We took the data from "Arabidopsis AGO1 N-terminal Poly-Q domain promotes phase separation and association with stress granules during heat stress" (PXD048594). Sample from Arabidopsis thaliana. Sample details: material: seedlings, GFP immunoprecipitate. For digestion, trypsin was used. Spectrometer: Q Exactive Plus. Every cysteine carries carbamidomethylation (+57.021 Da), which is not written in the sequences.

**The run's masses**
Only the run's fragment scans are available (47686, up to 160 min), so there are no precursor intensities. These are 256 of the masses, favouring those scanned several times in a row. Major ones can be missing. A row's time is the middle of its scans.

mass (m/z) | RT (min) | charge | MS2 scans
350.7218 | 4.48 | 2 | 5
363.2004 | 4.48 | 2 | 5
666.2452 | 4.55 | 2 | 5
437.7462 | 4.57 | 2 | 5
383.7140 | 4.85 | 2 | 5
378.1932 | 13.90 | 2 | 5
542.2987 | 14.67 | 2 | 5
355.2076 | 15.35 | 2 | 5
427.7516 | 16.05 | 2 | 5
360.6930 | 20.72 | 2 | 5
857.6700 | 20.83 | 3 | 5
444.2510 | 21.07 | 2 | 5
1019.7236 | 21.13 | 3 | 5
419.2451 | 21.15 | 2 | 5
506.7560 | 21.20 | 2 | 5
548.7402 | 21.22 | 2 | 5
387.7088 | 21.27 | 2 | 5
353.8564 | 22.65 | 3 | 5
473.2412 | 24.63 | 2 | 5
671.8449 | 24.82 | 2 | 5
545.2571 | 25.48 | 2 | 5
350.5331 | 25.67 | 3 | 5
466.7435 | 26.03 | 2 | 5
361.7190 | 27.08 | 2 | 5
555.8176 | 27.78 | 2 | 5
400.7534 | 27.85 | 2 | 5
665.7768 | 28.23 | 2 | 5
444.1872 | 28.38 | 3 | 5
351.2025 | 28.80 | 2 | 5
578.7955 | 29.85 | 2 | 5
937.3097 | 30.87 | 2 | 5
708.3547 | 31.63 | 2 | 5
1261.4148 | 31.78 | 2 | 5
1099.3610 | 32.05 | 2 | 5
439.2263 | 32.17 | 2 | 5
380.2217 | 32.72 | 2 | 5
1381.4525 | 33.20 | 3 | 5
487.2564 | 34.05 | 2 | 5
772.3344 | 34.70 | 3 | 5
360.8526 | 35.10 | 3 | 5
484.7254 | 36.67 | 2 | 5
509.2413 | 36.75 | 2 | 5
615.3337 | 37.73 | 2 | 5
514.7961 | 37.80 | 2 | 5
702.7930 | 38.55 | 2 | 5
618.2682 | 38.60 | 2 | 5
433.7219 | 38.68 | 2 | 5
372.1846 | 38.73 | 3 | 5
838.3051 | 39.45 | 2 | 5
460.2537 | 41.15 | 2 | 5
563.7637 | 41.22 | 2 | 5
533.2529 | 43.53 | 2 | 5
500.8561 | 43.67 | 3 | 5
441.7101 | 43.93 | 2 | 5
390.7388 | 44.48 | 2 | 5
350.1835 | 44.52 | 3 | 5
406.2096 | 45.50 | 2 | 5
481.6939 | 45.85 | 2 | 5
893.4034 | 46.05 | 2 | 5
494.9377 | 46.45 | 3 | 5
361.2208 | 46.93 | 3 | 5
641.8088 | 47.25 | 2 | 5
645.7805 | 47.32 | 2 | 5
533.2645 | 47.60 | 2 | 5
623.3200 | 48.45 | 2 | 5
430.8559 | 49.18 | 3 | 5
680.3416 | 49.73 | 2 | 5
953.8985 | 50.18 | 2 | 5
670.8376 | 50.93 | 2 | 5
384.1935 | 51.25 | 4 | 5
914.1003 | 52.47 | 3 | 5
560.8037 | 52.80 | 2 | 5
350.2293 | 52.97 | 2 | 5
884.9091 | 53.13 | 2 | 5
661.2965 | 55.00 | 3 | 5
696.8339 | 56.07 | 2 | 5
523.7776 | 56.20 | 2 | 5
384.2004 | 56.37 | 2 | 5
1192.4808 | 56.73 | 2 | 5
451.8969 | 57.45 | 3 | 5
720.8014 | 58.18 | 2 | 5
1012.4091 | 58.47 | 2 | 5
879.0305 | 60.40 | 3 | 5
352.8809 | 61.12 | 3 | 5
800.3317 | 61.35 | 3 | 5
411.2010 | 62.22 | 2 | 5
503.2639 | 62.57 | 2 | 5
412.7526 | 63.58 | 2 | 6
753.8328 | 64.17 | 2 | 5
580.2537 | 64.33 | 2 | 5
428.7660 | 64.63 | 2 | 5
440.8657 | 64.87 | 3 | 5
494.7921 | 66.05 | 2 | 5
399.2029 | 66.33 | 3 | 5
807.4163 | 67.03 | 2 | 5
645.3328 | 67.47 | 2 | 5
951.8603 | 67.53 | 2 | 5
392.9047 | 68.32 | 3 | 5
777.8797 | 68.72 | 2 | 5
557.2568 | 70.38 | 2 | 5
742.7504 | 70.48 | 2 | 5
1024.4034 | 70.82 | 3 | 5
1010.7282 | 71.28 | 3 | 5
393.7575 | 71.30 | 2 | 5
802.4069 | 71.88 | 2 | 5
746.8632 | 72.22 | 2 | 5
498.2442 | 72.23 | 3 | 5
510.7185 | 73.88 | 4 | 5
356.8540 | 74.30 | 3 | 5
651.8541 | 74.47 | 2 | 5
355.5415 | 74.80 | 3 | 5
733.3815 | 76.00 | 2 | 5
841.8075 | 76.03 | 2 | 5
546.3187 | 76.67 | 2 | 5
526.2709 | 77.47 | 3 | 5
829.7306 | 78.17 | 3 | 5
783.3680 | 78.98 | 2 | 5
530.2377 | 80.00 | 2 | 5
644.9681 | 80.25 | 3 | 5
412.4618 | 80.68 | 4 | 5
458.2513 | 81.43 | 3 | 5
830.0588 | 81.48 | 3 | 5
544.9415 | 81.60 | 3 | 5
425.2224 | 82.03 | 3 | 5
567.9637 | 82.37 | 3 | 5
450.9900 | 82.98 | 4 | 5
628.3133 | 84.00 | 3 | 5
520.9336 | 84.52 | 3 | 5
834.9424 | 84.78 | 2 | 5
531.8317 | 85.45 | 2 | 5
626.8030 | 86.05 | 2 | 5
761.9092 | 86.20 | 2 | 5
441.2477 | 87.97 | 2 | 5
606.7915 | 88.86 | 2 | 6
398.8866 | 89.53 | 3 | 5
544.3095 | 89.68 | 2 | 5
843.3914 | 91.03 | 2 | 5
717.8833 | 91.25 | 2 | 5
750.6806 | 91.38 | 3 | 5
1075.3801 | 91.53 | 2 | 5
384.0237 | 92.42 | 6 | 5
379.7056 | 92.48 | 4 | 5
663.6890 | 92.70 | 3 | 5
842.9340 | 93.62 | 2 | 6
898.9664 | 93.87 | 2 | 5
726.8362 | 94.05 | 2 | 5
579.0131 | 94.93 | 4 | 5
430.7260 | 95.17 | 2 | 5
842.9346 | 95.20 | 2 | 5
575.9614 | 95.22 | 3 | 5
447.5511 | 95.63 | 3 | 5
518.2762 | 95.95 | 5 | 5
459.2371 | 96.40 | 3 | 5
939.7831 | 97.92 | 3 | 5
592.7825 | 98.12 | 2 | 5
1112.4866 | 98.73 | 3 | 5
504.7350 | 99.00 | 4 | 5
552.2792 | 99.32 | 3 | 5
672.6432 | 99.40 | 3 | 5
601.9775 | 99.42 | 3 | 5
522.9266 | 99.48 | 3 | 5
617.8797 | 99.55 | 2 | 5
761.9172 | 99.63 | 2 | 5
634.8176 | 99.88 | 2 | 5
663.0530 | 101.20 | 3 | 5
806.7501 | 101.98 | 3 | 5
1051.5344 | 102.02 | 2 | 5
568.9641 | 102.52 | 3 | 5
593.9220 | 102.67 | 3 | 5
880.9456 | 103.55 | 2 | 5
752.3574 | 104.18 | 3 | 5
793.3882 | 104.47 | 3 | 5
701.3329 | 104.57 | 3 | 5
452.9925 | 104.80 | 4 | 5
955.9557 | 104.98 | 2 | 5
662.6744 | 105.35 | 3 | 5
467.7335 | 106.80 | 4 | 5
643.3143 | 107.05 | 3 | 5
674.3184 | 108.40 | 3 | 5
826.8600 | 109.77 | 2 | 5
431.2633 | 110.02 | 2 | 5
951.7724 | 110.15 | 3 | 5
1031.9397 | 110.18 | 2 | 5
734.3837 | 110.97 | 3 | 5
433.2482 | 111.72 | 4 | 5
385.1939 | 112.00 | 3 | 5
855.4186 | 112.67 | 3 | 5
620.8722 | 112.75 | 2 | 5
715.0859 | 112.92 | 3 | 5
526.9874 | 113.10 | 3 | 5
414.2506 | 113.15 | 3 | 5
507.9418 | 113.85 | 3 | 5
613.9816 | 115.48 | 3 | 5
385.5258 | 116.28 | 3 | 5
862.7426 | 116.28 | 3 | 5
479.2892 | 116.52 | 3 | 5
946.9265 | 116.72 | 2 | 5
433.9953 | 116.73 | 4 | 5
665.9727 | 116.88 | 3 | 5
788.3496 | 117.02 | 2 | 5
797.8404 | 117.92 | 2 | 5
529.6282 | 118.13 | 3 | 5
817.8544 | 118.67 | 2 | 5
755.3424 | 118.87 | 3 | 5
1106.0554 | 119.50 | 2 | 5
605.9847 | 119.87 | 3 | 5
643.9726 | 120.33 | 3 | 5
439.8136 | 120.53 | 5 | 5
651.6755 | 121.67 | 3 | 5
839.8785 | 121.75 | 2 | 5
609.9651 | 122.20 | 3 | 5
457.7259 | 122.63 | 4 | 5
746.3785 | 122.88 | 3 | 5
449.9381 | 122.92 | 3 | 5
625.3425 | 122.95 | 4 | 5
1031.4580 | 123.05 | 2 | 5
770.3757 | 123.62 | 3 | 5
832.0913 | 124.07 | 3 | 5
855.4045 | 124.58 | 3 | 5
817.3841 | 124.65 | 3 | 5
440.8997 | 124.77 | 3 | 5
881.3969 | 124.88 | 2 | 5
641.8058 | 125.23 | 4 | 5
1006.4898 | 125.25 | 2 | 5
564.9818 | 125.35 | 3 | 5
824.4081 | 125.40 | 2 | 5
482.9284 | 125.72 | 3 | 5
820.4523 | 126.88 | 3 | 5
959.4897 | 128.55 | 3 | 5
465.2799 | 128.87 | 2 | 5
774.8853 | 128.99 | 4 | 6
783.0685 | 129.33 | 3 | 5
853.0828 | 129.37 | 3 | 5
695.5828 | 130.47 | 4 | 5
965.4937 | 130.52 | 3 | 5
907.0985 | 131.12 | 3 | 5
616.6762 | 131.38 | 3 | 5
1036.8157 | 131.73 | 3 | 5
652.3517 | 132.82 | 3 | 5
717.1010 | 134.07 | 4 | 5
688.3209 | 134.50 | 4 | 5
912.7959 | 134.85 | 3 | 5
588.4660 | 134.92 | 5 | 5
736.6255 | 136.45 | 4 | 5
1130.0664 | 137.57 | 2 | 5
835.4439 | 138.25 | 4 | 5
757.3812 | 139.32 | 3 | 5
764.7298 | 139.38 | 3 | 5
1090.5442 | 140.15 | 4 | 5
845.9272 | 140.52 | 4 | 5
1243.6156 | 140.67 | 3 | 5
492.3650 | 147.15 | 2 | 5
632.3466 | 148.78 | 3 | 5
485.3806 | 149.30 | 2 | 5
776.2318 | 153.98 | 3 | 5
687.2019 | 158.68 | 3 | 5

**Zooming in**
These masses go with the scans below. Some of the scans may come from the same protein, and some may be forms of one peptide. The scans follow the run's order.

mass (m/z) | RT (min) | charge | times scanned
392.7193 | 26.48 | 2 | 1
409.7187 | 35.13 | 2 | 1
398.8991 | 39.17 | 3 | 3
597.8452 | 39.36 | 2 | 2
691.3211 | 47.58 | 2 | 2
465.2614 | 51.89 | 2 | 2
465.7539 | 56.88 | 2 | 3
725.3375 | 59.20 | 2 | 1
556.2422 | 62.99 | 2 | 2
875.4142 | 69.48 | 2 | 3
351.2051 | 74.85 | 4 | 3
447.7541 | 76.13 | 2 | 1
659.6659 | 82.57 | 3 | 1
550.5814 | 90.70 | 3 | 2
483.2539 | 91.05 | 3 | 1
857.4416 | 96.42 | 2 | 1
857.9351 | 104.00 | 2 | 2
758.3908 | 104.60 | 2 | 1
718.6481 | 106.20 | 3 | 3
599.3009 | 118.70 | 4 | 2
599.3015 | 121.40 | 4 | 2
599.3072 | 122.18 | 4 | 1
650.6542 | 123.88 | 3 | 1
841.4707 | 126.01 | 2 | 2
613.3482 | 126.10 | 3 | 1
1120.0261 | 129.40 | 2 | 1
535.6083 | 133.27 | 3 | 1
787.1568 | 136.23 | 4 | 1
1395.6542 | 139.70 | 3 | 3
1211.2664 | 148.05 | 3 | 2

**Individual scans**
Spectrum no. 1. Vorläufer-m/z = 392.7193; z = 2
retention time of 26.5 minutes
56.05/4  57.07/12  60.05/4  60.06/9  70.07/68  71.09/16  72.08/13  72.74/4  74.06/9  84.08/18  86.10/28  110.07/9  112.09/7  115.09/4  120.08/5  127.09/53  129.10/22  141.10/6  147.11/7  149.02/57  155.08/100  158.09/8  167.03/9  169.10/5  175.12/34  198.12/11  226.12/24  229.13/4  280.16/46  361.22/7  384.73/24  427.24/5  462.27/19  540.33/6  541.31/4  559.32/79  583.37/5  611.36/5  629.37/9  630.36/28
Peak labels:
m/z 155.08: b2
m/z 559.32: y5
m/z 70.07: imm(P)
m/z 127.09: a2
m/z 280.16: y5²⁺
m/z 175.12: y1
m/z 630.36: y6
m/z 226.12: b3
m/z 462.27: y4
m/z 72.08: imm(V)
m/z 198.12: a3
m/z 74.06: imm(T)
m/z 158.09: y1-NH3
m/z 361.22: y3
m/z 112.09: imm(R-NH3)
m/z 141.10: int. PA-CO
m/z 169.10: int. PA
m/z 60.05: imm(S)
m/z 541.31: y5-H2O
Rank 1: GPAPTVSR, probability 0.99

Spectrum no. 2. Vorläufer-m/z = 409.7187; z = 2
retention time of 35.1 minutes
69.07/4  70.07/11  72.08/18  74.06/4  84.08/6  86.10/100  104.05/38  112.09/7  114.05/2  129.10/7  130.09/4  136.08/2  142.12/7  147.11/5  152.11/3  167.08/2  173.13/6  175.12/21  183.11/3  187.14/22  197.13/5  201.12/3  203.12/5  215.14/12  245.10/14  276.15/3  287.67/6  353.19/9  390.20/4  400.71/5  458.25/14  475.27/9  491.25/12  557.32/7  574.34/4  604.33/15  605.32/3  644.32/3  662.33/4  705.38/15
Peak labels:
m/z 104.05: imm(M)
m/z 175.12: y1
m/z 72.08: imm(V)
m/z 705.38: y6
m/z 245.10: b2
m/z 458.25: y4-NH3
m/z 353.19: y6²⁺
m/z 475.27: y4
m/z 557.32: y5-NH3
m/z 112.09: imm(R-NH3)
m/z 287.67: y5²⁺
m/z 400.71: precursor-H2O²⁺
m/z 574.34: y5
m/z 644.32: b6
m/z 114.05: b1
Rank 1: [+42.0106]-AMVSGRR, probability 0.99

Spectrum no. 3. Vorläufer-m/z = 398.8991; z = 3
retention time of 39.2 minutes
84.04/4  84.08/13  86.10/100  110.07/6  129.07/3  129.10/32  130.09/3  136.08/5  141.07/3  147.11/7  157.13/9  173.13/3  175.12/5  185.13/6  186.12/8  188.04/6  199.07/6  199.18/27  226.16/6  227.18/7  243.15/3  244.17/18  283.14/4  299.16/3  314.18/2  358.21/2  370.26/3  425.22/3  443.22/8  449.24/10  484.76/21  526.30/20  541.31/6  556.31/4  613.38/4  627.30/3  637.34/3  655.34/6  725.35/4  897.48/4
Peak labels:
m/z 86.10: imm(L/I)
m/z 129.10: y1-H2O
m/z 199.18: a2
m/z 484.76: y10²⁺
m/z 526.30: y5
m/z 244.17: y2
m/z 84.08: imm(K-NH3)
m/z 449.24: y9²⁺
m/z 157.13: int. LA-CO
m/z 186.12: int. GK
m/z 147.11: y1
m/z 227.18: b2
m/z 185.13: int. LA
m/z 541.31: y11²⁺
m/z 655.34: y6
m/z 226.16: y2-H2O
m/z 897.48: y9
m/z 84.04: imm(E-H2O)
m/z 283.14: int. PAN
m/z 637.34: y6-H2O
m/z 130.09: y1-NH3
m/z 243.15: int. GGK
m/z 129.07: int. AG
m/z 358.21: y3
m/z 314.18: int. AGGK
Rank 1: ILAGGKEPANPK, probability 0.99

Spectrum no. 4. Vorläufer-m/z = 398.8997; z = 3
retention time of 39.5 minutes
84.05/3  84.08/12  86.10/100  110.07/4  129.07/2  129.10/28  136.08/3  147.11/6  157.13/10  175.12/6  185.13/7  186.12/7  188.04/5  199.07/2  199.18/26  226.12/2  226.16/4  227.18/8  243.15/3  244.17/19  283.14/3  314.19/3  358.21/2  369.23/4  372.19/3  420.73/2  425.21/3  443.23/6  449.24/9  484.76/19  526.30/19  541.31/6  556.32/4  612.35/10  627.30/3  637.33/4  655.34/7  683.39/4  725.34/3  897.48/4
The same precursor as scan 3 and at about the same time. The peaks in common include scan 3's y2, y3, y5, y6, y9, y9²⁺, y10²⁺ and y11²⁺.
Peak labels:
m/z 86.10: imm(L/I)
m/z 129.10: y1-H2O
m/z 199.18: a2
m/z 244.17: y2
m/z 526.30: y5
m/z 484.76: y10²⁺
m/z 84.08: imm(K-NH3)
m/z 157.13: int. LA-CO
m/z 449.24: y9²⁺
m/z 227.18: b2
m/z 186.12: int. GK
m/z 655.34: y6
m/z 185.13: int. LA
m/z 541.31: y11²⁺
m/z 147.11: y1
m/z 226.16: y2-H2O
m/z 897.48: y9
m/z 637.33: y6-H2O
m/z 283.14: int. PAN
m/z 243.15: int. GGK
m/z 84.05: imm(E-H2O)
m/z 372.19: int. GGKE
m/z 314.19: int. AGGK
m/z 358.21: y3
m/z 420.73: y8²⁺
m/z 129.07: int. AG
Rank 1: ILAGGKEPANPK, probability 0.99

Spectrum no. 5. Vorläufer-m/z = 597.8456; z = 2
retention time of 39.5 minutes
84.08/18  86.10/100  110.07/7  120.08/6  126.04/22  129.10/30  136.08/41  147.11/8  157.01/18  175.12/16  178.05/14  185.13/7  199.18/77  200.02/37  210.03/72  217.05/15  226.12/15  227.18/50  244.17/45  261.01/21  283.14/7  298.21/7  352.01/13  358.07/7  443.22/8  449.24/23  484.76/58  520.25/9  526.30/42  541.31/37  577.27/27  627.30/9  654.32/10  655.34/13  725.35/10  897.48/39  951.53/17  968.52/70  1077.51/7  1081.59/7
The same neutral mass as scan 4, in a different charge state and at about the same time. Shared peaks include scan 4's y1, y2, y5, y6, y9, y9²⁺, y10²⁺ and y11²⁺.
Peak labels:
m/z 86.10: imm(L/I)
m/z 199.18: a2
m/z 968.52: y10
m/z 484.76: y10²⁺
m/z 227.18: b2
m/z 244.17: y2
m/z 526.30: y5
m/z 897.48: y9
m/z 541.31: y11²⁺
m/z 129.10: y1-H2O
m/z 449.24: y9²⁺
m/z 84.08: imm(K-NH3)
m/z 951.53: b10
m/z 655.34: y6
m/z 147.11: y1
m/z 283.14: int. PAN
m/z 185.13: int. LA
m/z 298.21: b3
m/z 1081.59: y11
Rank 1: ILAGGKEPANPK, probability 0.99

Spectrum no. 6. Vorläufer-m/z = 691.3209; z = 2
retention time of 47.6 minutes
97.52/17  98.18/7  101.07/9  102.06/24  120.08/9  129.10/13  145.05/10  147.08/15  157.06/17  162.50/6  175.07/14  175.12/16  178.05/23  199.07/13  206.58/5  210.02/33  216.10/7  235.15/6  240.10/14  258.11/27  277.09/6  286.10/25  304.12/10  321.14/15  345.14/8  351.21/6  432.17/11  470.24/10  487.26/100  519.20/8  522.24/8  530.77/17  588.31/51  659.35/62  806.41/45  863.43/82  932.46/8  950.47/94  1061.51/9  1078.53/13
Peak labels:
m/z 487.26: y4
m/z 950.47: y9
m/z 863.43: y8
m/z 659.35: y6
m/z 588.31: y5
m/z 806.41: y7
m/z 258.11: int. EQ
m/z 286.10: b3-H2O
m/z 102.06: imm(E)
m/z 530.77: y10-H2O²⁺
m/z 157.06: b2-H2O
m/z 175.12: y1
m/z 147.08: a2
m/z 240.10: int. EQ-H2O
m/z 175.07: b2
m/z 1078.53: y10
m/z 432.17: b4
m/z 470.24: y4-NH3
m/z 304.12: b3
m/z 1061.51: y10-NH3
m/z 120.08: imm(F)
m/z 101.07: imm(Q)
m/z 932.46: y9-H2O
m/z 345.14: int. SEQ
m/z 519.20: b5
m/z 216.10: int. QS
Rank 1: SSEQSGFATPQSR, probability 0.99

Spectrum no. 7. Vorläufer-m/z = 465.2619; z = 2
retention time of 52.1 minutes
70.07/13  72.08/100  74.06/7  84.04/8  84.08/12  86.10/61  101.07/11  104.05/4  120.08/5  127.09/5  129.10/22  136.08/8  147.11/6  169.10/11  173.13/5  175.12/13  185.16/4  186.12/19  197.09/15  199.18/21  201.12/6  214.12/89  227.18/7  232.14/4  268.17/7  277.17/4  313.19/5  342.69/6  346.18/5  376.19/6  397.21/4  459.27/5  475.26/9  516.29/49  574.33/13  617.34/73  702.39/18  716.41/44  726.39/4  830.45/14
Peak labels:
m/z 72.08: imm(V)
m/z 214.12: b2
m/z 617.34: y6
m/z 86.10: imm(L/I)
m/z 516.29: y5
m/z 716.41: y7
m/z 186.12: a2
m/z 197.09: b2-NH3
m/z 830.45: y8
m/z 175.12: y1
m/z 74.06: imm(T)
m/z 201.12: int. VT
m/z 346.18: y3
m/z 459.27: y4
m/z 313.19: b3
m/z 173.13: int. VT-CO
m/z 397.21: b4-NH3
m/z 232.14: y2
Rank 1: VNVTGLNGR, probability 0.99
Probable co-eluting peptide: IIQVVSNR [z=2] - b2 227.18, y3 376.19, y4 475.26, y5 574.33, y6 702.39

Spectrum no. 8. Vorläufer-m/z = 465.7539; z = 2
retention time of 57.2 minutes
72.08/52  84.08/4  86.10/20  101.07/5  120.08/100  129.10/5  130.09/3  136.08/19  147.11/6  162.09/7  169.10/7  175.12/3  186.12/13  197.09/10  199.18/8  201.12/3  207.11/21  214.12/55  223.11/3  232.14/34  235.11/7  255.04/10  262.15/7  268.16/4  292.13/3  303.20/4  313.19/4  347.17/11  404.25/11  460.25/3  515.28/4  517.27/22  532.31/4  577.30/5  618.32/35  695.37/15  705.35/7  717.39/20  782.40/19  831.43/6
Against scan 7, the neutral mass is about 0.98 Da heavier. The peaks in common include scan 7's b2, b3, y1 and y2. Moved by the same mass: that scan's y3 to 347.17, y4 to 460.25, y5 to 517.27, y6 to 618.32, y7 to 717.39.
Peak labels:
m/z 214.12: b2
m/z 72.08: imm(V)
m/z 618.32: y6
m/z 232.14: y2
m/z 517.27: y5
m/z 86.10: imm(L/I)
m/z 717.39: y7
m/z 186.12: a2
m/z 347.17: y3
m/z 197.09: b2-NH3
m/z 831.43: y8
m/z 313.19: b3
m/z 201.12: int. VT
m/z 175.12: y1
m/z 460.25: y4
Rank 1: VNVTGLN[+0.9840]GR, probability 0.99

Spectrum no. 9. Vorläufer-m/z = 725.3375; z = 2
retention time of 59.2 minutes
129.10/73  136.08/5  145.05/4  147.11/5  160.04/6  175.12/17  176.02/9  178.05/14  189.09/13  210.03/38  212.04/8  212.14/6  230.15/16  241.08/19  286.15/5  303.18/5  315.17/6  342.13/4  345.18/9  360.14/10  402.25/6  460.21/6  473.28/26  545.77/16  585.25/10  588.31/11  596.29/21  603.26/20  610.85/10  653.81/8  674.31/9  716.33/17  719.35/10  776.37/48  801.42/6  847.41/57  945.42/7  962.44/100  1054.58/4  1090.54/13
Peak labels:
m/z 962.44: y9
m/z 847.41: y8
m/z 776.37: y7
m/z 473.28: y4
m/z 596.29: y11²⁺
m/z 603.26: b5
m/z 241.08: b2-H2O
m/z 175.12: y1
m/z 716.33: precursor-H2O²⁺
m/z 230.15: int. TK
m/z 545.77: y10²⁺
m/z 1090.54: y10
m/z 588.31: y5
m/z 360.14: b3
m/z 585.25: b5-H2O
m/z 719.35: y6
m/z 345.18: int. DTK
m/z 674.31: b6
m/z 653.81: y12²⁺
m/z 945.42: y9-NH3
m/z 315.17: int. KDA
m/z 212.14: int. TK-H2O
m/z 460.21: int. DTKD
m/z 402.25: y3
m/z 303.18: y2
m/z 286.15: y2-NH3
m/z 342.13: b3-H2O
Rank 1: [+42.0106]-TDTKDAGMDAVQR, probability 0.99

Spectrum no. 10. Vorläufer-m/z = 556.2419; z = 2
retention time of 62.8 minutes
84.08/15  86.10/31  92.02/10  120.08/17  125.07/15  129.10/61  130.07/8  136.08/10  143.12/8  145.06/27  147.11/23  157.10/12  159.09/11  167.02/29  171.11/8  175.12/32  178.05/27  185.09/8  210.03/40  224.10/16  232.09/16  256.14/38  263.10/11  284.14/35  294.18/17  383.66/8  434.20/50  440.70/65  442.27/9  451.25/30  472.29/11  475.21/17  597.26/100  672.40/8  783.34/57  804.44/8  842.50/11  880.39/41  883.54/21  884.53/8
Peak labels:
m/z 597.26: y5
m/z 440.70: y7²⁺
m/z 783.34: y6
m/z 434.20: y4
m/z 880.39: y7
m/z 256.14: int. PW-CO
m/z 284.14: int. PW
m/z 175.12: y1
m/z 145.06: b2
m/z 475.21: y8-H2O²⁺
m/z 232.09: b3
m/z 157.10: int. SP-CO
m/z 159.09: imm(W)
m/z 136.08: imm(Y)
m/z 185.09: int. SP
m/z 383.66: y6-NH3²⁺
Rank 1: SGSPWYGSDR, probability 0.99

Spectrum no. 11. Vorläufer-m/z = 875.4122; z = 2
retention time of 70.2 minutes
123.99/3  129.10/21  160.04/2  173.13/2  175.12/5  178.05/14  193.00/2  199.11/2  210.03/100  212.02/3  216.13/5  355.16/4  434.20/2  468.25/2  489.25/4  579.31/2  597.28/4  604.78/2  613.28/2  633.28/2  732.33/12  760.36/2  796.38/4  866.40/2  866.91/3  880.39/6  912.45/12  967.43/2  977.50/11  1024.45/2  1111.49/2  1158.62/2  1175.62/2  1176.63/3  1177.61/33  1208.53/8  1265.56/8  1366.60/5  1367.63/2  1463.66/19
Relative to scan 10, this peptide measures about 638.34 Da heavier. Shared peaks include scan 10's y1, y4 and y7.
Peak labels:
m/z 1463.66: y14
m/z 732.33: y14²⁺
m/z 1265.56: y12
m/z 1208.53: y11
m/z 880.39: y7
m/z 1366.60: y13
m/z 175.12: y1
m/z 796.38: y15²⁺
m/z 866.91: precursor-NH3²⁺
m/z 633.28: y12²⁺
m/z 1024.45: y9
m/z 434.20: y4
m/z 866.40: precursor-H2O²⁺
m/z 967.43: y8
m/z 468.25: b5-NH3
m/z 604.78: y11²⁺
m/z 1111.49: y10
Rank 1: ASKPTGPSGSPWYGSDR, probability 0.99

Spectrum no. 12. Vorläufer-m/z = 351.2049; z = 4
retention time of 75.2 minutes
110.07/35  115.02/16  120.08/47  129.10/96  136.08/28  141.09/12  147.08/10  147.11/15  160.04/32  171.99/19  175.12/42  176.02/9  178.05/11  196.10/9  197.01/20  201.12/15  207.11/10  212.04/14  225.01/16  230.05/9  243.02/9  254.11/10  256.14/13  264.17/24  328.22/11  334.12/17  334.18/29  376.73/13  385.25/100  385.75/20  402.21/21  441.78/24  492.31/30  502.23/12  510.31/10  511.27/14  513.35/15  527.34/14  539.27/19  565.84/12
Peak labels:
m/z 120.08: imm(F)
m/z 175.12: y1
m/z 492.31: y8²⁺
m/z 264.17: y4²⁺
m/z 441.78: y7²⁺
m/z 527.34: y4
m/z 376.73: y6-NH3²⁺
m/z 502.23: b5-H2O
m/z 565.84: y9²⁺
m/z 328.22: y5²⁺
m/z 510.31: y4-NH3
m/z 254.11: b3-H2O
Rank 1: PSSFTINKPVRR, probability 0.99

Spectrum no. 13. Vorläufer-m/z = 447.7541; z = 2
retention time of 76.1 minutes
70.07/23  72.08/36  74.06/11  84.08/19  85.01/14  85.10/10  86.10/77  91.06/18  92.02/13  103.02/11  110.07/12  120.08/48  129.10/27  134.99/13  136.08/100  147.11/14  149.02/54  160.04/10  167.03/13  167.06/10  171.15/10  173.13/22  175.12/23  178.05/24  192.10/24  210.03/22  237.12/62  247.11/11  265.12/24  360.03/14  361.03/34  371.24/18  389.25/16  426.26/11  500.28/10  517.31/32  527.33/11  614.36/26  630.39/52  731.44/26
Peak labels:
m/z 136.08: imm(Y)
m/z 86.10: imm(L/I)
m/z 237.12: a2
m/z 630.39: y5
m/z 517.31: y4
m/z 731.44: y6
m/z 265.12: b2
m/z 175.12: y1
m/z 371.24: y3-H2O
m/z 389.25: y3
m/z 247.11: b2-H2O
m/z 74.06: imm(T)
m/z 500.28: y4-NH3
Rank 1: YTLQLTR, probability 0.99

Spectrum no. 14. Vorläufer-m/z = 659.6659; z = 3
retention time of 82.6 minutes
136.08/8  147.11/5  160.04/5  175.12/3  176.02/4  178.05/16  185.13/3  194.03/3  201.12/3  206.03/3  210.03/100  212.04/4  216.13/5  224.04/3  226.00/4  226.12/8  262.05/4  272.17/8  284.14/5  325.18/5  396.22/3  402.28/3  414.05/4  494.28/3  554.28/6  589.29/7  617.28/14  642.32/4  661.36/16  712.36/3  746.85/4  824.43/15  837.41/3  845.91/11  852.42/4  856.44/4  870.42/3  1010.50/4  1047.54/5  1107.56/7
Compared with scan 11, the neutral mass is about 227.17 Da heavier. Shifted by that mass, divided by the ion's charge: that scan's y1 to 402.28 (y3 here), y4 to 661.36 (y6 here), y7 to 1107.56 (y9 here), y12²⁺ to 746.85 (y14²⁺ here), y14²⁺ to 845.91 (y16²⁺ here).
Peak labels:
m/z 661.36: y6
m/z 824.43: y7
m/z 845.91: y16²⁺
m/z 136.08: imm(Y)
m/z 1107.56: y9
m/z 589.29: y10-NH3²⁺
m/z 554.28: y9²⁺
m/z 147.11: y1
m/z 746.85: y14²⁺
m/z 1010.50: y8
m/z 852.42: b10-H2O
m/z 870.42: b10
m/z 402.28: y3
Rank 1: ASKPTGPSGSPWYGSDRVK, probability 0.90

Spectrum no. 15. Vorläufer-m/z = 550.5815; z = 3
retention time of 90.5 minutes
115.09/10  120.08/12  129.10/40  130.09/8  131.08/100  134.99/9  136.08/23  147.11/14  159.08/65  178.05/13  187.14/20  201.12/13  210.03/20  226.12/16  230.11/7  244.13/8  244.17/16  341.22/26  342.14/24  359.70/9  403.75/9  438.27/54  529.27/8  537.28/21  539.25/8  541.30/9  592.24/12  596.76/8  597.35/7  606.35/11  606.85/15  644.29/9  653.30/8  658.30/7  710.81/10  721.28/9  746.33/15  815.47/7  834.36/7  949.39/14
Peak labels:
m/z 131.08: a2
m/z 159.08: b2
m/z 342.14: y3
m/z 136.08: imm(Y)
m/z 746.33: y13²⁺
m/z 949.39: y8
m/z 592.24: y5
m/z 710.81: y12²⁺
m/z 644.29: y11-H2O²⁺
m/z 721.28: y6
m/z 539.25: y9²⁺
m/z 244.13: int. DK
m/z 596.76: y10²⁺
m/z 653.30: y11²⁺
m/z 834.36: y7
m/z 230.11: b3
Rank 1: SAADLDKDLESYHAD, probability 0.99

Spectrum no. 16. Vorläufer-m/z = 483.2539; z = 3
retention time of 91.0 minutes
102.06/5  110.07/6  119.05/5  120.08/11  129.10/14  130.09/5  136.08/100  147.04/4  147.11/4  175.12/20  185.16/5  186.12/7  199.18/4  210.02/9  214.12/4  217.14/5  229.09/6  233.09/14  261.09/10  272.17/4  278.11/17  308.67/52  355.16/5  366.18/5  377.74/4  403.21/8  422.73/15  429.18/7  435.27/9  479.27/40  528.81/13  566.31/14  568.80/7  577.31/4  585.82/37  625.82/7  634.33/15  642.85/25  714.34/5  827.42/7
Peak labels:
m/z 136.08: imm(Y)
m/z 308.67: y5²⁺
m/z 479.27: y8²⁺
m/z 585.82: y10²⁺
m/z 642.85: y11²⁺
m/z 175.12: y1
m/z 278.11: b2
m/z 422.73: y7²⁺
m/z 634.33: y11-NH3²⁺
m/z 528.81: y9²⁺
m/z 261.09: b2-NH3
m/z 403.21: y3
m/z 186.12: int. NV-CO
m/z 827.42: y7-NH3
m/z 229.09: int. NN
m/z 714.34: y6-NH3
m/z 366.18: y6²⁺
m/z 214.12: int. NV
m/z 577.31: y10-NH3²⁺
Rank 1: YNNVLLDGRPMR, probability 0.99

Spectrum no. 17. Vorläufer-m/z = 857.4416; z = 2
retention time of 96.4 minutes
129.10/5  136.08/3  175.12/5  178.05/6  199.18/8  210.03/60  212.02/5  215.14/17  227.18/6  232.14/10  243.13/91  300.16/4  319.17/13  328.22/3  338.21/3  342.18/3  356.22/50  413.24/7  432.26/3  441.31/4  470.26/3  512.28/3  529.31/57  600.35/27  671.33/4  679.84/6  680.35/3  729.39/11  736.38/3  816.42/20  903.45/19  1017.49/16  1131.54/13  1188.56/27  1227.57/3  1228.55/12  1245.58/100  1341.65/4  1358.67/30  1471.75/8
Peak labels:
m/z 1245.58: y13
m/z 243.13: b2
m/z 529.31: y5
m/z 356.22: b3
m/z 1358.67: y14
m/z 1188.56: y12
m/z 600.35: y6
m/z 816.42: y8
m/z 903.45: y9
m/z 215.14: a2
m/z 1017.49: y10
m/z 319.17: y3
m/z 1131.54: y11
m/z 1228.55: y13-NH3
m/z 729.39: y7
m/z 232.14: y2
m/z 199.18: int. IL-CO
m/z 1471.75: y15
m/z 413.24: int. EILG
m/z 679.84: y14²⁺
m/z 227.18: int. IL
m/z 175.12: y1
m/z 1341.65: y14-NH3
m/z 671.33: y14-NH3²⁺
m/z 512.28: y5-NH3
m/z 432.26: y4
m/z 328.22: a3
m/z 342.18: int. LGGN
m/z 1227.57: y13-H2O
m/z 736.38: y15²⁺
m/z 338.21: b3-H2O
Rank 1: LEILGGNNSSEAPLSGR, probability 0.99

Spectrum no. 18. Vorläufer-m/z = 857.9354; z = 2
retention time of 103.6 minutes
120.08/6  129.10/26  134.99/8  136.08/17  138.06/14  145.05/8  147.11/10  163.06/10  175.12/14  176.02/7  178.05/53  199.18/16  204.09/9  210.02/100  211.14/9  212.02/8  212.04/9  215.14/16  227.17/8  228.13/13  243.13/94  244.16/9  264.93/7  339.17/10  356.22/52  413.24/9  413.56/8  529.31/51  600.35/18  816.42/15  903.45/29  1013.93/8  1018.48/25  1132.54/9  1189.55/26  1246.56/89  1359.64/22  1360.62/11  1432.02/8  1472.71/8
Relative to scan 17, the neutral mass is about 0.99 Da heavier. The peaks in common include that scan's b2, b3, y1, y5, y6, y8 and y9. Shifted by that mass: that scan's y10 to 1018.48, y11 to 1132.54, y12 to 1189.55, y13 to 1246.56, y14 to 1359.64.
Peak labels:
m/z 243.13: b2
m/z 1246.56: y13
m/z 356.22: b3
m/z 529.31: y5
m/z 903.45: y9
m/z 1189.55: y12
m/z 1018.48: y10
m/z 1359.64: y14
m/z 600.35: y6
m/z 199.18: int. IL-CO
m/z 215.14: a2
m/z 816.42: y8
m/z 175.12: y1
m/z 228.13: int. LGG
m/z 1132.54: y11
m/z 211.14: int. PL
m/z 413.24: int. EILG
m/z 227.17: int. IL
m/z 1472.71: y15
Rank 1: LEILGGNN[+0.9840]SSEAPLSGR, probability 0.98

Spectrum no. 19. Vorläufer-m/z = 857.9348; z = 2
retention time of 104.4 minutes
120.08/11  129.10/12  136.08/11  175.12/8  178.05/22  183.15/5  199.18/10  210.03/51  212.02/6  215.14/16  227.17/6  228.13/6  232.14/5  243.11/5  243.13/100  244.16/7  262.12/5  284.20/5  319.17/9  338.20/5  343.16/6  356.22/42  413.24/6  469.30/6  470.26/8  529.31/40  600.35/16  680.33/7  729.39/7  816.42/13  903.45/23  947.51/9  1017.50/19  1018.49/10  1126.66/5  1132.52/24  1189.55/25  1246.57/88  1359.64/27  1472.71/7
Same precursor as scan 18. A modification may sit on another residue here, which would move the fragments between the two sites. The peaks in common include scan 18's y6, y8, y9, y11, y12, y13, y14 and y15.
Peak labels:
m/z 243.13: b2
m/z 1246.57: y13
m/z 356.22: b3
m/z 529.31: y5
m/z 1359.64: y14
m/z 1189.55: y12
m/z 1132.52: y11
m/z 903.45: y9
m/z 1017.50: y10
m/z 600.35: y6
m/z 215.14: a2
m/z 816.42: y8
m/z 199.18: int. IL-CO
m/z 319.17: y3
m/z 175.12: y1
m/z 1472.71: y15
m/z 680.33: y14²⁺
m/z 729.39: y7
m/z 343.16: int. LGGN[+0.9840]
m/z 413.24: int. EILG
m/z 227.17: int. IL
m/z 228.13: int. LGG
m/z 469.30: b4
m/z 338.20: b3-H2O
m/z 232.14: y2
m/z 284.20: int. ILG
Rank 1: LEILGGN[+0.9840]NSSEAPLSGR, probability 0.85; LEILGGNN[+0.9840]SSEAPLSGR, probability 0.10
Same sequence; the site is what is uncertain.

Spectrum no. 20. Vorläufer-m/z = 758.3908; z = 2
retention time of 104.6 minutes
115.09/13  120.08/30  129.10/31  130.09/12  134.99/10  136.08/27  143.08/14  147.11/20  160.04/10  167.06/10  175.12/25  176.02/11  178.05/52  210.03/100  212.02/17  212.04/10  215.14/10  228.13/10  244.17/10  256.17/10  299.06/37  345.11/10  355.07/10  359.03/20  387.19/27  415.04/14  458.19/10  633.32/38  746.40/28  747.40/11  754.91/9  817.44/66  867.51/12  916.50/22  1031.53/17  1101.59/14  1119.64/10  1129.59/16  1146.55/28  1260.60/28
Peak labels:
m/z 817.44: y7
m/z 633.32: y5
m/z 1260.60: y11
m/z 1146.55: y10
m/z 746.40: y6
m/z 175.12: y1
m/z 916.50: y8
m/z 1031.53: y9
m/z 143.08: b2
m/z 115.09: a2
m/z 345.11: int. NDD
m/z 458.19: int. LNDD
m/z 256.17: b3
Rank 1: AALNDDVAISELER, probability 0.90

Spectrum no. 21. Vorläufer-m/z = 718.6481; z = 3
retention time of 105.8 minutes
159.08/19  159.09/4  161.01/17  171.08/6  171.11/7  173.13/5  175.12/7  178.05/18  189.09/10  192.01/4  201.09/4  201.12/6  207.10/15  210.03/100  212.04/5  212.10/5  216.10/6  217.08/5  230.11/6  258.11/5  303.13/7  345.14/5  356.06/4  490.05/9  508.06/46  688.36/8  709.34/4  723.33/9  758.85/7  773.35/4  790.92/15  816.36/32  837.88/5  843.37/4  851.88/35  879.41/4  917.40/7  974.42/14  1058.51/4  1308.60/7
Peak labels:
m/z 851.88: b16²⁺
m/z 816.36: b8
m/z 159.08: b2
m/z 207.10: y2
m/z 974.42: b18²⁺
m/z 189.09: y2-H2O
m/z 723.33: b13²⁺
m/z 917.40: b17²⁺
m/z 303.13: y3-H2O
m/z 1308.60: b12
m/z 758.85: b14²⁺
m/z 230.11: b3
m/z 212.10: b3-H2O
m/z 258.11: int. AAD
m/z 345.14: b4
m/z 1058.51: b10
m/z 843.37: b16-NH3²⁺
Rank 1: SAADLDKDLESYHADAMNTS, probability 0.99

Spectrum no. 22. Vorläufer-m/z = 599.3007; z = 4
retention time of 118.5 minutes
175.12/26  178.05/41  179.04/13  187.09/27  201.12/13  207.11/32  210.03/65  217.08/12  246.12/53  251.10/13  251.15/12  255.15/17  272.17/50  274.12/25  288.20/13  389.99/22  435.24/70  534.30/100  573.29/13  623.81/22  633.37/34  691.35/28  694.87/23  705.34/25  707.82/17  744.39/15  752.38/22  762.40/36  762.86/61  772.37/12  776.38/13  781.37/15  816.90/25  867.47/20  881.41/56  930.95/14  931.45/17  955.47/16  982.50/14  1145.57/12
Peak labels:
m/z 534.30: y4
m/z 435.24: y3
m/z 881.41: b16²⁺
m/z 272.17: y2
m/z 633.37: y5
m/z 207.11: a2
m/z 175.12: y1
m/z 816.90: b15²⁺
m/z 694.87: y13²⁺
m/z 752.38: y14²⁺
m/z 931.45: b17²⁺ iso1
m/z 255.15: y2-NH3
m/z 955.47: y17²⁺
m/z 781.37: b14²⁺
m/z 930.95: b17²⁺
m/z 251.15: int. IH
m/z 772.37: b14-H2O²⁺
Rank 1: YAIHYDKN[+0.9840]GRPSGTAEVVYPR, probability 0.98

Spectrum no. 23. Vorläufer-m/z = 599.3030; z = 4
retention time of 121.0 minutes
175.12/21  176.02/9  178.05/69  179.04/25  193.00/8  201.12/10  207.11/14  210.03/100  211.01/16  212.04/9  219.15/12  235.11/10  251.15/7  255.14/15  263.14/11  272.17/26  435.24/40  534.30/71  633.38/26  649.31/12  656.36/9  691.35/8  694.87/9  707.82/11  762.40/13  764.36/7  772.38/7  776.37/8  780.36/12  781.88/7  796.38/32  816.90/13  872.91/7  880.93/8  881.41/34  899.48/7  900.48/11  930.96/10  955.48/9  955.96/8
The same precursor as scan 22, but 2 min later. Shared peaks include scan 22's b17²⁺, y1, y2, y3, y4, y5, y13²⁺ and y17²⁺.
Peak labels:
m/z 534.30: y4
m/z 435.24: y3
m/z 881.41: b16²⁺
m/z 633.38: y5
m/z 272.17: y2
m/z 175.12: y1
m/z 255.14: y2-NH3
m/z 207.11: a2
m/z 762.40: y6
m/z 816.90: b15²⁺
m/z 263.14: int. VY
m/z 930.96: b17²⁺
m/z 235.11: b2
m/z 694.87: y13²⁺
m/z 955.48: y17²⁺
m/z 872.91: b16-NH3²⁺
m/z 772.38: b14-H2O²⁺
m/z 251.15: int. IH
Rank 1: YAIHYDKN[+0.9840]GRPSGTAEVVYPR, probability 0.80

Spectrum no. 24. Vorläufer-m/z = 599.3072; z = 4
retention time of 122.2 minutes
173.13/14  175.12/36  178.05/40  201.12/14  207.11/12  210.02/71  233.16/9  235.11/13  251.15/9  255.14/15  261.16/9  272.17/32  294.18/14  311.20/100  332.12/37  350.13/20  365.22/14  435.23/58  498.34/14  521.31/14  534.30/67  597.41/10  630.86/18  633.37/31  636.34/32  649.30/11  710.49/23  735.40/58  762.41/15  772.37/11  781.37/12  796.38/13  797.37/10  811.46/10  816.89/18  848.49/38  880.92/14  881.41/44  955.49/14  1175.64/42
Same precursor as scan 22, but 4 min later. Shared peaks include that scan's b14²⁺, b15²⁺, b16²⁺, y1, y2, y3, y4 and y5.
Peak labels:
m/z 534.30: y4
m/z 435.23: y3
m/z 881.41: b16²⁺
m/z 175.12: y1
m/z 272.17: y2
m/z 633.37: y5
m/z 816.89: b15²⁺
m/z 762.41: y6
m/z 255.14: y2-NH3
m/z 235.11: b2
m/z 207.11: a2
m/z 781.37: b14²⁺
m/z 772.37: b14-H2O²⁺
Rank 1: YAIHYDKN[+0.9840]GRPSGTAEVVYPR, probability 0.80; YAIHYDKNGRPSGTAEVVYPR picked at isotope +1, probability 0.05
A deamidated peptide is hard to tell from a heavier isotope of the unmodified one.

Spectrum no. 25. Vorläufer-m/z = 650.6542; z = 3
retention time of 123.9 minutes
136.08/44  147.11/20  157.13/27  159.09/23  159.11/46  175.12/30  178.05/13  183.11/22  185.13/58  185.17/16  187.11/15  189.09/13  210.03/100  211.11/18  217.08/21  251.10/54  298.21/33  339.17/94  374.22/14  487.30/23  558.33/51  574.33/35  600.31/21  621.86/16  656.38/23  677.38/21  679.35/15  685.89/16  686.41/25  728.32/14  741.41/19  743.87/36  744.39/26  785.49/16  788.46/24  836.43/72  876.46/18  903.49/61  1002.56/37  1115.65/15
Peak labels:
m/z 836.43: y14²⁺
m/z 251.10: a2
m/z 558.33: y5
m/z 136.08: imm(Y)
m/z 743.87: y12²⁺
m/z 175.12: y1
m/z 487.30: y4
m/z 159.09: imm(W)
m/z 679.35: y11²⁺
m/z 374.22: y3
Rank 1: DYGKEEREAQWALAQR, probability 0.90

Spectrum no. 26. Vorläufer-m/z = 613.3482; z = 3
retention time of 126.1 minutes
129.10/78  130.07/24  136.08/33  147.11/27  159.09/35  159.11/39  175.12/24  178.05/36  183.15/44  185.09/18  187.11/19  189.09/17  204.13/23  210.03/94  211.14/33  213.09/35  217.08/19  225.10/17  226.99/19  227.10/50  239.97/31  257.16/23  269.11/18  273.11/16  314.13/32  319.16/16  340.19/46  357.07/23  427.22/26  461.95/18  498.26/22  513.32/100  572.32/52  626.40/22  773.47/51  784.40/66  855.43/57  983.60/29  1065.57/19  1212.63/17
Peak labels:
m/z 513.32: y5
m/z 784.40: b7
m/z 855.43: b8
m/z 572.32: b5
m/z 773.47: y7
m/z 983.60: y9
m/z 175.12: y1
m/z 257.16: y5²⁺
m/z 626.40: y6
m/z 1065.57: b10
Rank 1: RSTLNPDAPLFIPAAVR, probability 0.90

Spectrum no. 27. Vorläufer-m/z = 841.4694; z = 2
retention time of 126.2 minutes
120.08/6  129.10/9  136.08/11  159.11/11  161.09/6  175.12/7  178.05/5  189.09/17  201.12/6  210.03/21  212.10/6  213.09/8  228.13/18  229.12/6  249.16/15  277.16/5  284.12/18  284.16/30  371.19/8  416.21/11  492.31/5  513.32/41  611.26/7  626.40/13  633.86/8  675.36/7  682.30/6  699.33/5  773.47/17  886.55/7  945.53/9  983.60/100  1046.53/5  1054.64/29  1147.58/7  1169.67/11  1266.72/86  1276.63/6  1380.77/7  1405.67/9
Relative to scan 26, this peptide measures about 156.10 Da lighter. Recurring here: that scan's y1, y5, y6, y7 and y9. Shifted by that mass: that scan's b5 to 416.21 (b4 here), b8 to 699.33 (b7 here).
Peak labels:
m/z 983.60: y9
m/z 1266.72: y12
m/z 513.32: y5
m/z 284.16: b3-H2O
m/z 1054.64: y10
m/z 228.13: int. LN
m/z 284.12: int. PDA
m/z 773.47: y7
m/z 189.09: b2
m/z 626.40: y6
m/z 1169.67: y11
m/z 416.21: b4
m/z 213.09: int. PD
m/z 633.86: y12²⁺
m/z 175.12: y1
m/z 886.55: y8
m/z 1380.77: y13
m/z 611.26: b6-NH3
m/z 682.30: b7-NH3
m/z 161.09: a2
m/z 120.08: imm(F)
m/z 212.10: int. NP
m/z 699.33: b7
m/z 492.31: y9²⁺
Rank 1: STLNPDAPLFIPAAVR, probability 0.99

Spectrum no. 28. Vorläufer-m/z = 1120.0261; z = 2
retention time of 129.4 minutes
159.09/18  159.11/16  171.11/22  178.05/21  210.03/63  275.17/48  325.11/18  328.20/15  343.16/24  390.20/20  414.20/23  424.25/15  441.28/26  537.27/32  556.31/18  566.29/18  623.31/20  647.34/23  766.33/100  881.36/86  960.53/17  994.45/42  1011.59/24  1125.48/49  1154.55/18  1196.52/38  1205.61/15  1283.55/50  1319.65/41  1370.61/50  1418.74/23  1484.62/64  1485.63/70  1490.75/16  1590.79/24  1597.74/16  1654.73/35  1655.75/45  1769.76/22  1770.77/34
Peak labels:
m/z 1319.65: y13
m/z 1590.79: y16
m/z 1418.74: y14
m/z 647.34: y7
m/z 960.53: y10
m/z 1205.61: y12
Rank 1: LSSDDMTAVNNMSLLGSAVDAK, probability 0.90

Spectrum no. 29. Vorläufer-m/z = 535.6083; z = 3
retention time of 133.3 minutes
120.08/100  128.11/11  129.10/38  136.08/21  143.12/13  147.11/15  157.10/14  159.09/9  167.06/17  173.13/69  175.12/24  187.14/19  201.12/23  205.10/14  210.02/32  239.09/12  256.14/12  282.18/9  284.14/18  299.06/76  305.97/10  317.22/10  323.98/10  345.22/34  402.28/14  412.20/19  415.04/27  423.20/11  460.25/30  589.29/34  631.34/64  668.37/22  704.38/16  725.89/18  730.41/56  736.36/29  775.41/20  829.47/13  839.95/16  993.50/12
Peak labels:
m/z 120.08: imm(F)
m/z 173.13: a2
m/z 589.29: y5
m/z 345.22: y3
m/z 460.25: y4
m/z 736.36: y6
m/z 175.12: y1
m/z 201.12: b2
m/z 412.20: int. PWQ
m/z 993.50: y9
m/z 159.09: imm(W)
Rank 1: SLPWQSGLFEDGLR, probability 0.99
Probable co-eluting peptide: QFFPLAAVVGQEGIK [z=3] - y1 147.11, y3 317.22, b3 423.20, y6 631.34, b6 704.38, y7 730.41, b7 775.41, y8 829.47

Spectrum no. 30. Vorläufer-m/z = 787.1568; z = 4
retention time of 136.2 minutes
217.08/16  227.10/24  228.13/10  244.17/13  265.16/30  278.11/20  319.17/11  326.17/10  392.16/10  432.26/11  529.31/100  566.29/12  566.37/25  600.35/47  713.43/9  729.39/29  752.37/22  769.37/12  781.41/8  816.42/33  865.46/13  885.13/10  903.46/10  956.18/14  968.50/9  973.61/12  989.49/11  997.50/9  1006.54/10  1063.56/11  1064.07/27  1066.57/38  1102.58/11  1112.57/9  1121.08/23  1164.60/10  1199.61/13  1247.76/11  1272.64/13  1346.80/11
Peak labels:
m/z 529.31: y5
m/z 600.35: y6
m/z 816.42: y8
m/z 265.16: y5²⁺
m/z 729.39: y7
m/z 1064.07: b19²⁺ iso1
m/z 1121.08: b20²⁺
m/z 278.11: b2
m/z 217.08: int. SE
m/z 1199.61: b22-NH3²⁺
m/z 1272.64: b23²⁺
m/z 432.26: y4
m/z 319.17: y3
m/z 1063.56: b19²⁺
m/z 392.16: b3
m/z 1006.54: b18²⁺
m/z 228.13: int. LGG
m/z 903.46: y9
m/z 885.13: y25³⁺
m/z 1164.60: b21²⁺
m/z 1112.57: b20-NH3²⁺
Rank 1: YNNVLLDGRPMRLEILGGNN[+0.9840]SSEAPLSGR picked at isotope +2, probability 0.65; YNNVLLDGRPMRLEILGGN[+0.9840]NSSEAPLSGR picked at isotope +2, probability 0.25

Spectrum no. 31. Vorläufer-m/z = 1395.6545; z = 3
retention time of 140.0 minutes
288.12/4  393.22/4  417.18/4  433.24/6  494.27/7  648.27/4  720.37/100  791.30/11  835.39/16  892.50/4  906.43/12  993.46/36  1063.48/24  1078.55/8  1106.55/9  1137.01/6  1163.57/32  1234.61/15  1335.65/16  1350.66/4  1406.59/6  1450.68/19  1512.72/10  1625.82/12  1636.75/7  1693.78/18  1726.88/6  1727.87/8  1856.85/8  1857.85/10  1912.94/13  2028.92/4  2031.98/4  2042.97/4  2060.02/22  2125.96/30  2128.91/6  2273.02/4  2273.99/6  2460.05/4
Peak labels:
m/z 720.37: y6
m/z 993.46: y9
m/z 1163.57: y11
m/z 2125.96: y20
m/z 1063.48: y20²⁺
m/z 2060.02: b19
m/z 1450.68: y14
m/z 1693.78: y16
m/z 1335.65: y13
m/z 835.39: y7
m/z 1234.61: y12
m/z 1912.94: b18
m/z 1625.82: b15
m/z 906.43: y8
m/z 1512.72: b14
m/z 1857.85: y17 iso1
m/z 1106.55: y10
m/z 1856.85: y17
m/z 1078.55: b10
m/z 1727.87: b16 iso1
m/z 1636.75: y15
m/z 494.27: y4
m/z 1137.01: y21²⁺
m/z 1726.88: b16
m/z 892.50: b8
m/z 288.12: int. TGE
m/z 393.22: y3
m/z 417.18: int. FPGD
m/z 2042.97: b19-NH3
m/z 2273.02: y21
Rank 1: VKYLGPFSGESPSYLTGEFPGDYGWDTAGLSADPETFAR, probability 0.99

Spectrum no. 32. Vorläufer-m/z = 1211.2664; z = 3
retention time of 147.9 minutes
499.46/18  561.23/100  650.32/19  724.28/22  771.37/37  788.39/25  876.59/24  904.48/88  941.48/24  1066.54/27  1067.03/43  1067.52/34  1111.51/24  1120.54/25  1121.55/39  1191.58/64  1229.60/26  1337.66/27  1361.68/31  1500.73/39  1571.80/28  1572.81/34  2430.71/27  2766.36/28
Peak labels:
m/z 561.23: int. PGGSFD
m/z 904.48: y8
m/z 1191.58: y11
m/z 1067.03: y21²⁺ iso1
m/z 1500.73: b15
m/z 1361.68: y13
m/z 1337.66: b14
m/z 1066.54: y21²⁺
m/z 1120.54: y10
m/z 1111.51: b12
Rank 1: VAGDGPLGEAEDLLYPGGSFDPLGLATDPEAFAELK, probability 0.55

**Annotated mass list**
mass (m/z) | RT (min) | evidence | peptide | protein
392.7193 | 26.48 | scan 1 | GPAPTVSR | ALY4
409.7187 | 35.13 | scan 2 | [+42.0106]-AMVSGRR | ERD15
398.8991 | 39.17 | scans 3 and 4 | ILAGGKEPANPK | Uncharacterized protein (A0A654G6D8)
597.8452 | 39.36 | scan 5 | ILAGGKEPANPK | Uncharacterized protein (A0A654G6D8)
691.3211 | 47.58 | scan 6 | SSEQSGFATPQSR | Nucleoporin-like protein (F4K465)
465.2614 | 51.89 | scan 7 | VNVTGLNGR | ALY4 (or a close relative)
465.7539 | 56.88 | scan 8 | VNVTGLN[+0.9840]GR | ALY4 (or a close relative)
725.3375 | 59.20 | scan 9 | [+42.0106]-TDTKDAGMDAVQR | IPP2
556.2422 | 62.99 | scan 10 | SGSPWYGSDR | LHCB1.1 (or a close relative)
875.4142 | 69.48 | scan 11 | ASKPTGPSGSPWYGSDR | a variant or close relative of LHCB1.1
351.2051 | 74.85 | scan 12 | PSSFTINKPVRR | ALY4
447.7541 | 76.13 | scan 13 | YTLQLTR | Uncharacterized protein (A0A654G6D8)
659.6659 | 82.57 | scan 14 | ASKPTGPSGSPWYGSDRVK | a variant or close relative of LHCB1.1
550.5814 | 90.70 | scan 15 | SAADLDKDLESYHAD | ALY4
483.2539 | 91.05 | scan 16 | YNNVLLDGRPMR | ALY4
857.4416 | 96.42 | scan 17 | LEILGGNNSSEAPLSGR | ALY4
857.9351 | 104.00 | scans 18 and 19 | LEILGGNN[+0.9840]SSEAPLSGR | ALY4
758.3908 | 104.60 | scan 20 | AALNDDVAISELER | Nucleoporin-like protein (F4K465)
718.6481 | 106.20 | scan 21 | SAADLDKDLESYHADAMNTS | ALY4
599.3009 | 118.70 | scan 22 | YAIHYDKN[+0.9840]GRPSGTAEVVYPR | ALY4
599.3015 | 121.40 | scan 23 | YAIHYDKN[+0.9840]GRPSGTAEVVYPR (uncertain) | ALY4, if the peptide is right
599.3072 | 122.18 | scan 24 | YAIHYDKN[+0.9840]GRPSGTAEVVYPR (uncertain) | ALY4
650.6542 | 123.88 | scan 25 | DYGKEEREAQWALAQR | AHA2
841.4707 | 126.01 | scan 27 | STLNPDAPLFIPAAVR | ERD15
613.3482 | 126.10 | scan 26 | RSTLNPDAPLFIPAAVR | ERD15
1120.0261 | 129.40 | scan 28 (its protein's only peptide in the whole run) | LSSDDMTAVNNMSLLGSAVDAK | KEU (rests on one peptide)
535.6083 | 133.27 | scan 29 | SLPWQSGLFEDGLR | ALY4
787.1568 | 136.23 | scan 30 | YNNVLLDGRPMRLEILGGNN[+0.9840]SSEAPLSGR picked at isotope +2 (uncertain) | ALY4
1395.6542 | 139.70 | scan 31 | VKYLGPFSGESPSYLTGEFPGDYGWDTAGLSADPETFAR | LHCB1.1 (or a close relative)
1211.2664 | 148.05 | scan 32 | VAGDGPLGEAEDLLYPGGSFDPLGLATDPEAFAELK (uncertain) | LHCB1.1 (or a close relative), if the peptide is right

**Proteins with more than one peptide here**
- Scans 1, 7, 8, 12, 15, 16, 17, 18, 19, 21, 22, 24, 29 and 30: 10 peptides of THO complex subunit 4D (ALY4, Q6NQ72). These scans cover residues 55-66, 69-82, 122-142, 153-181, 184-192, 217-224 and 269-288 of its 288 residues. 1 of the peptides could also come from a close relative. Scan 23 may belong here too.
- Scans 2, 26 and 27: 3 peptides of Protein EARLY RESPONSIVE TO DEHYDRATION 15 (ERD15, Q39096). These scans cover residues 2-24 of its 163 residues.
- Scans 3, 4, 5 and 13: 2 peptides of Uncharacterized protein (At5g39080, A0A654G6D8). These scans cover residues 223-234 and 251-257 of its 463 residues.
- Scans 6 and 20: 2 peptides of Nucleoporin-like protein (At5g20200, F4K465). These scans cover residues 150-163 and 312-324 of its 762 residues.
- Scans 10, 11, 14 and 31: 4 peptides of Chlorophyll a-b binding protein 2, chloroplastic (LHCB1.1, P0CJ48) or of its close relatives. Scan 32 may belong here too.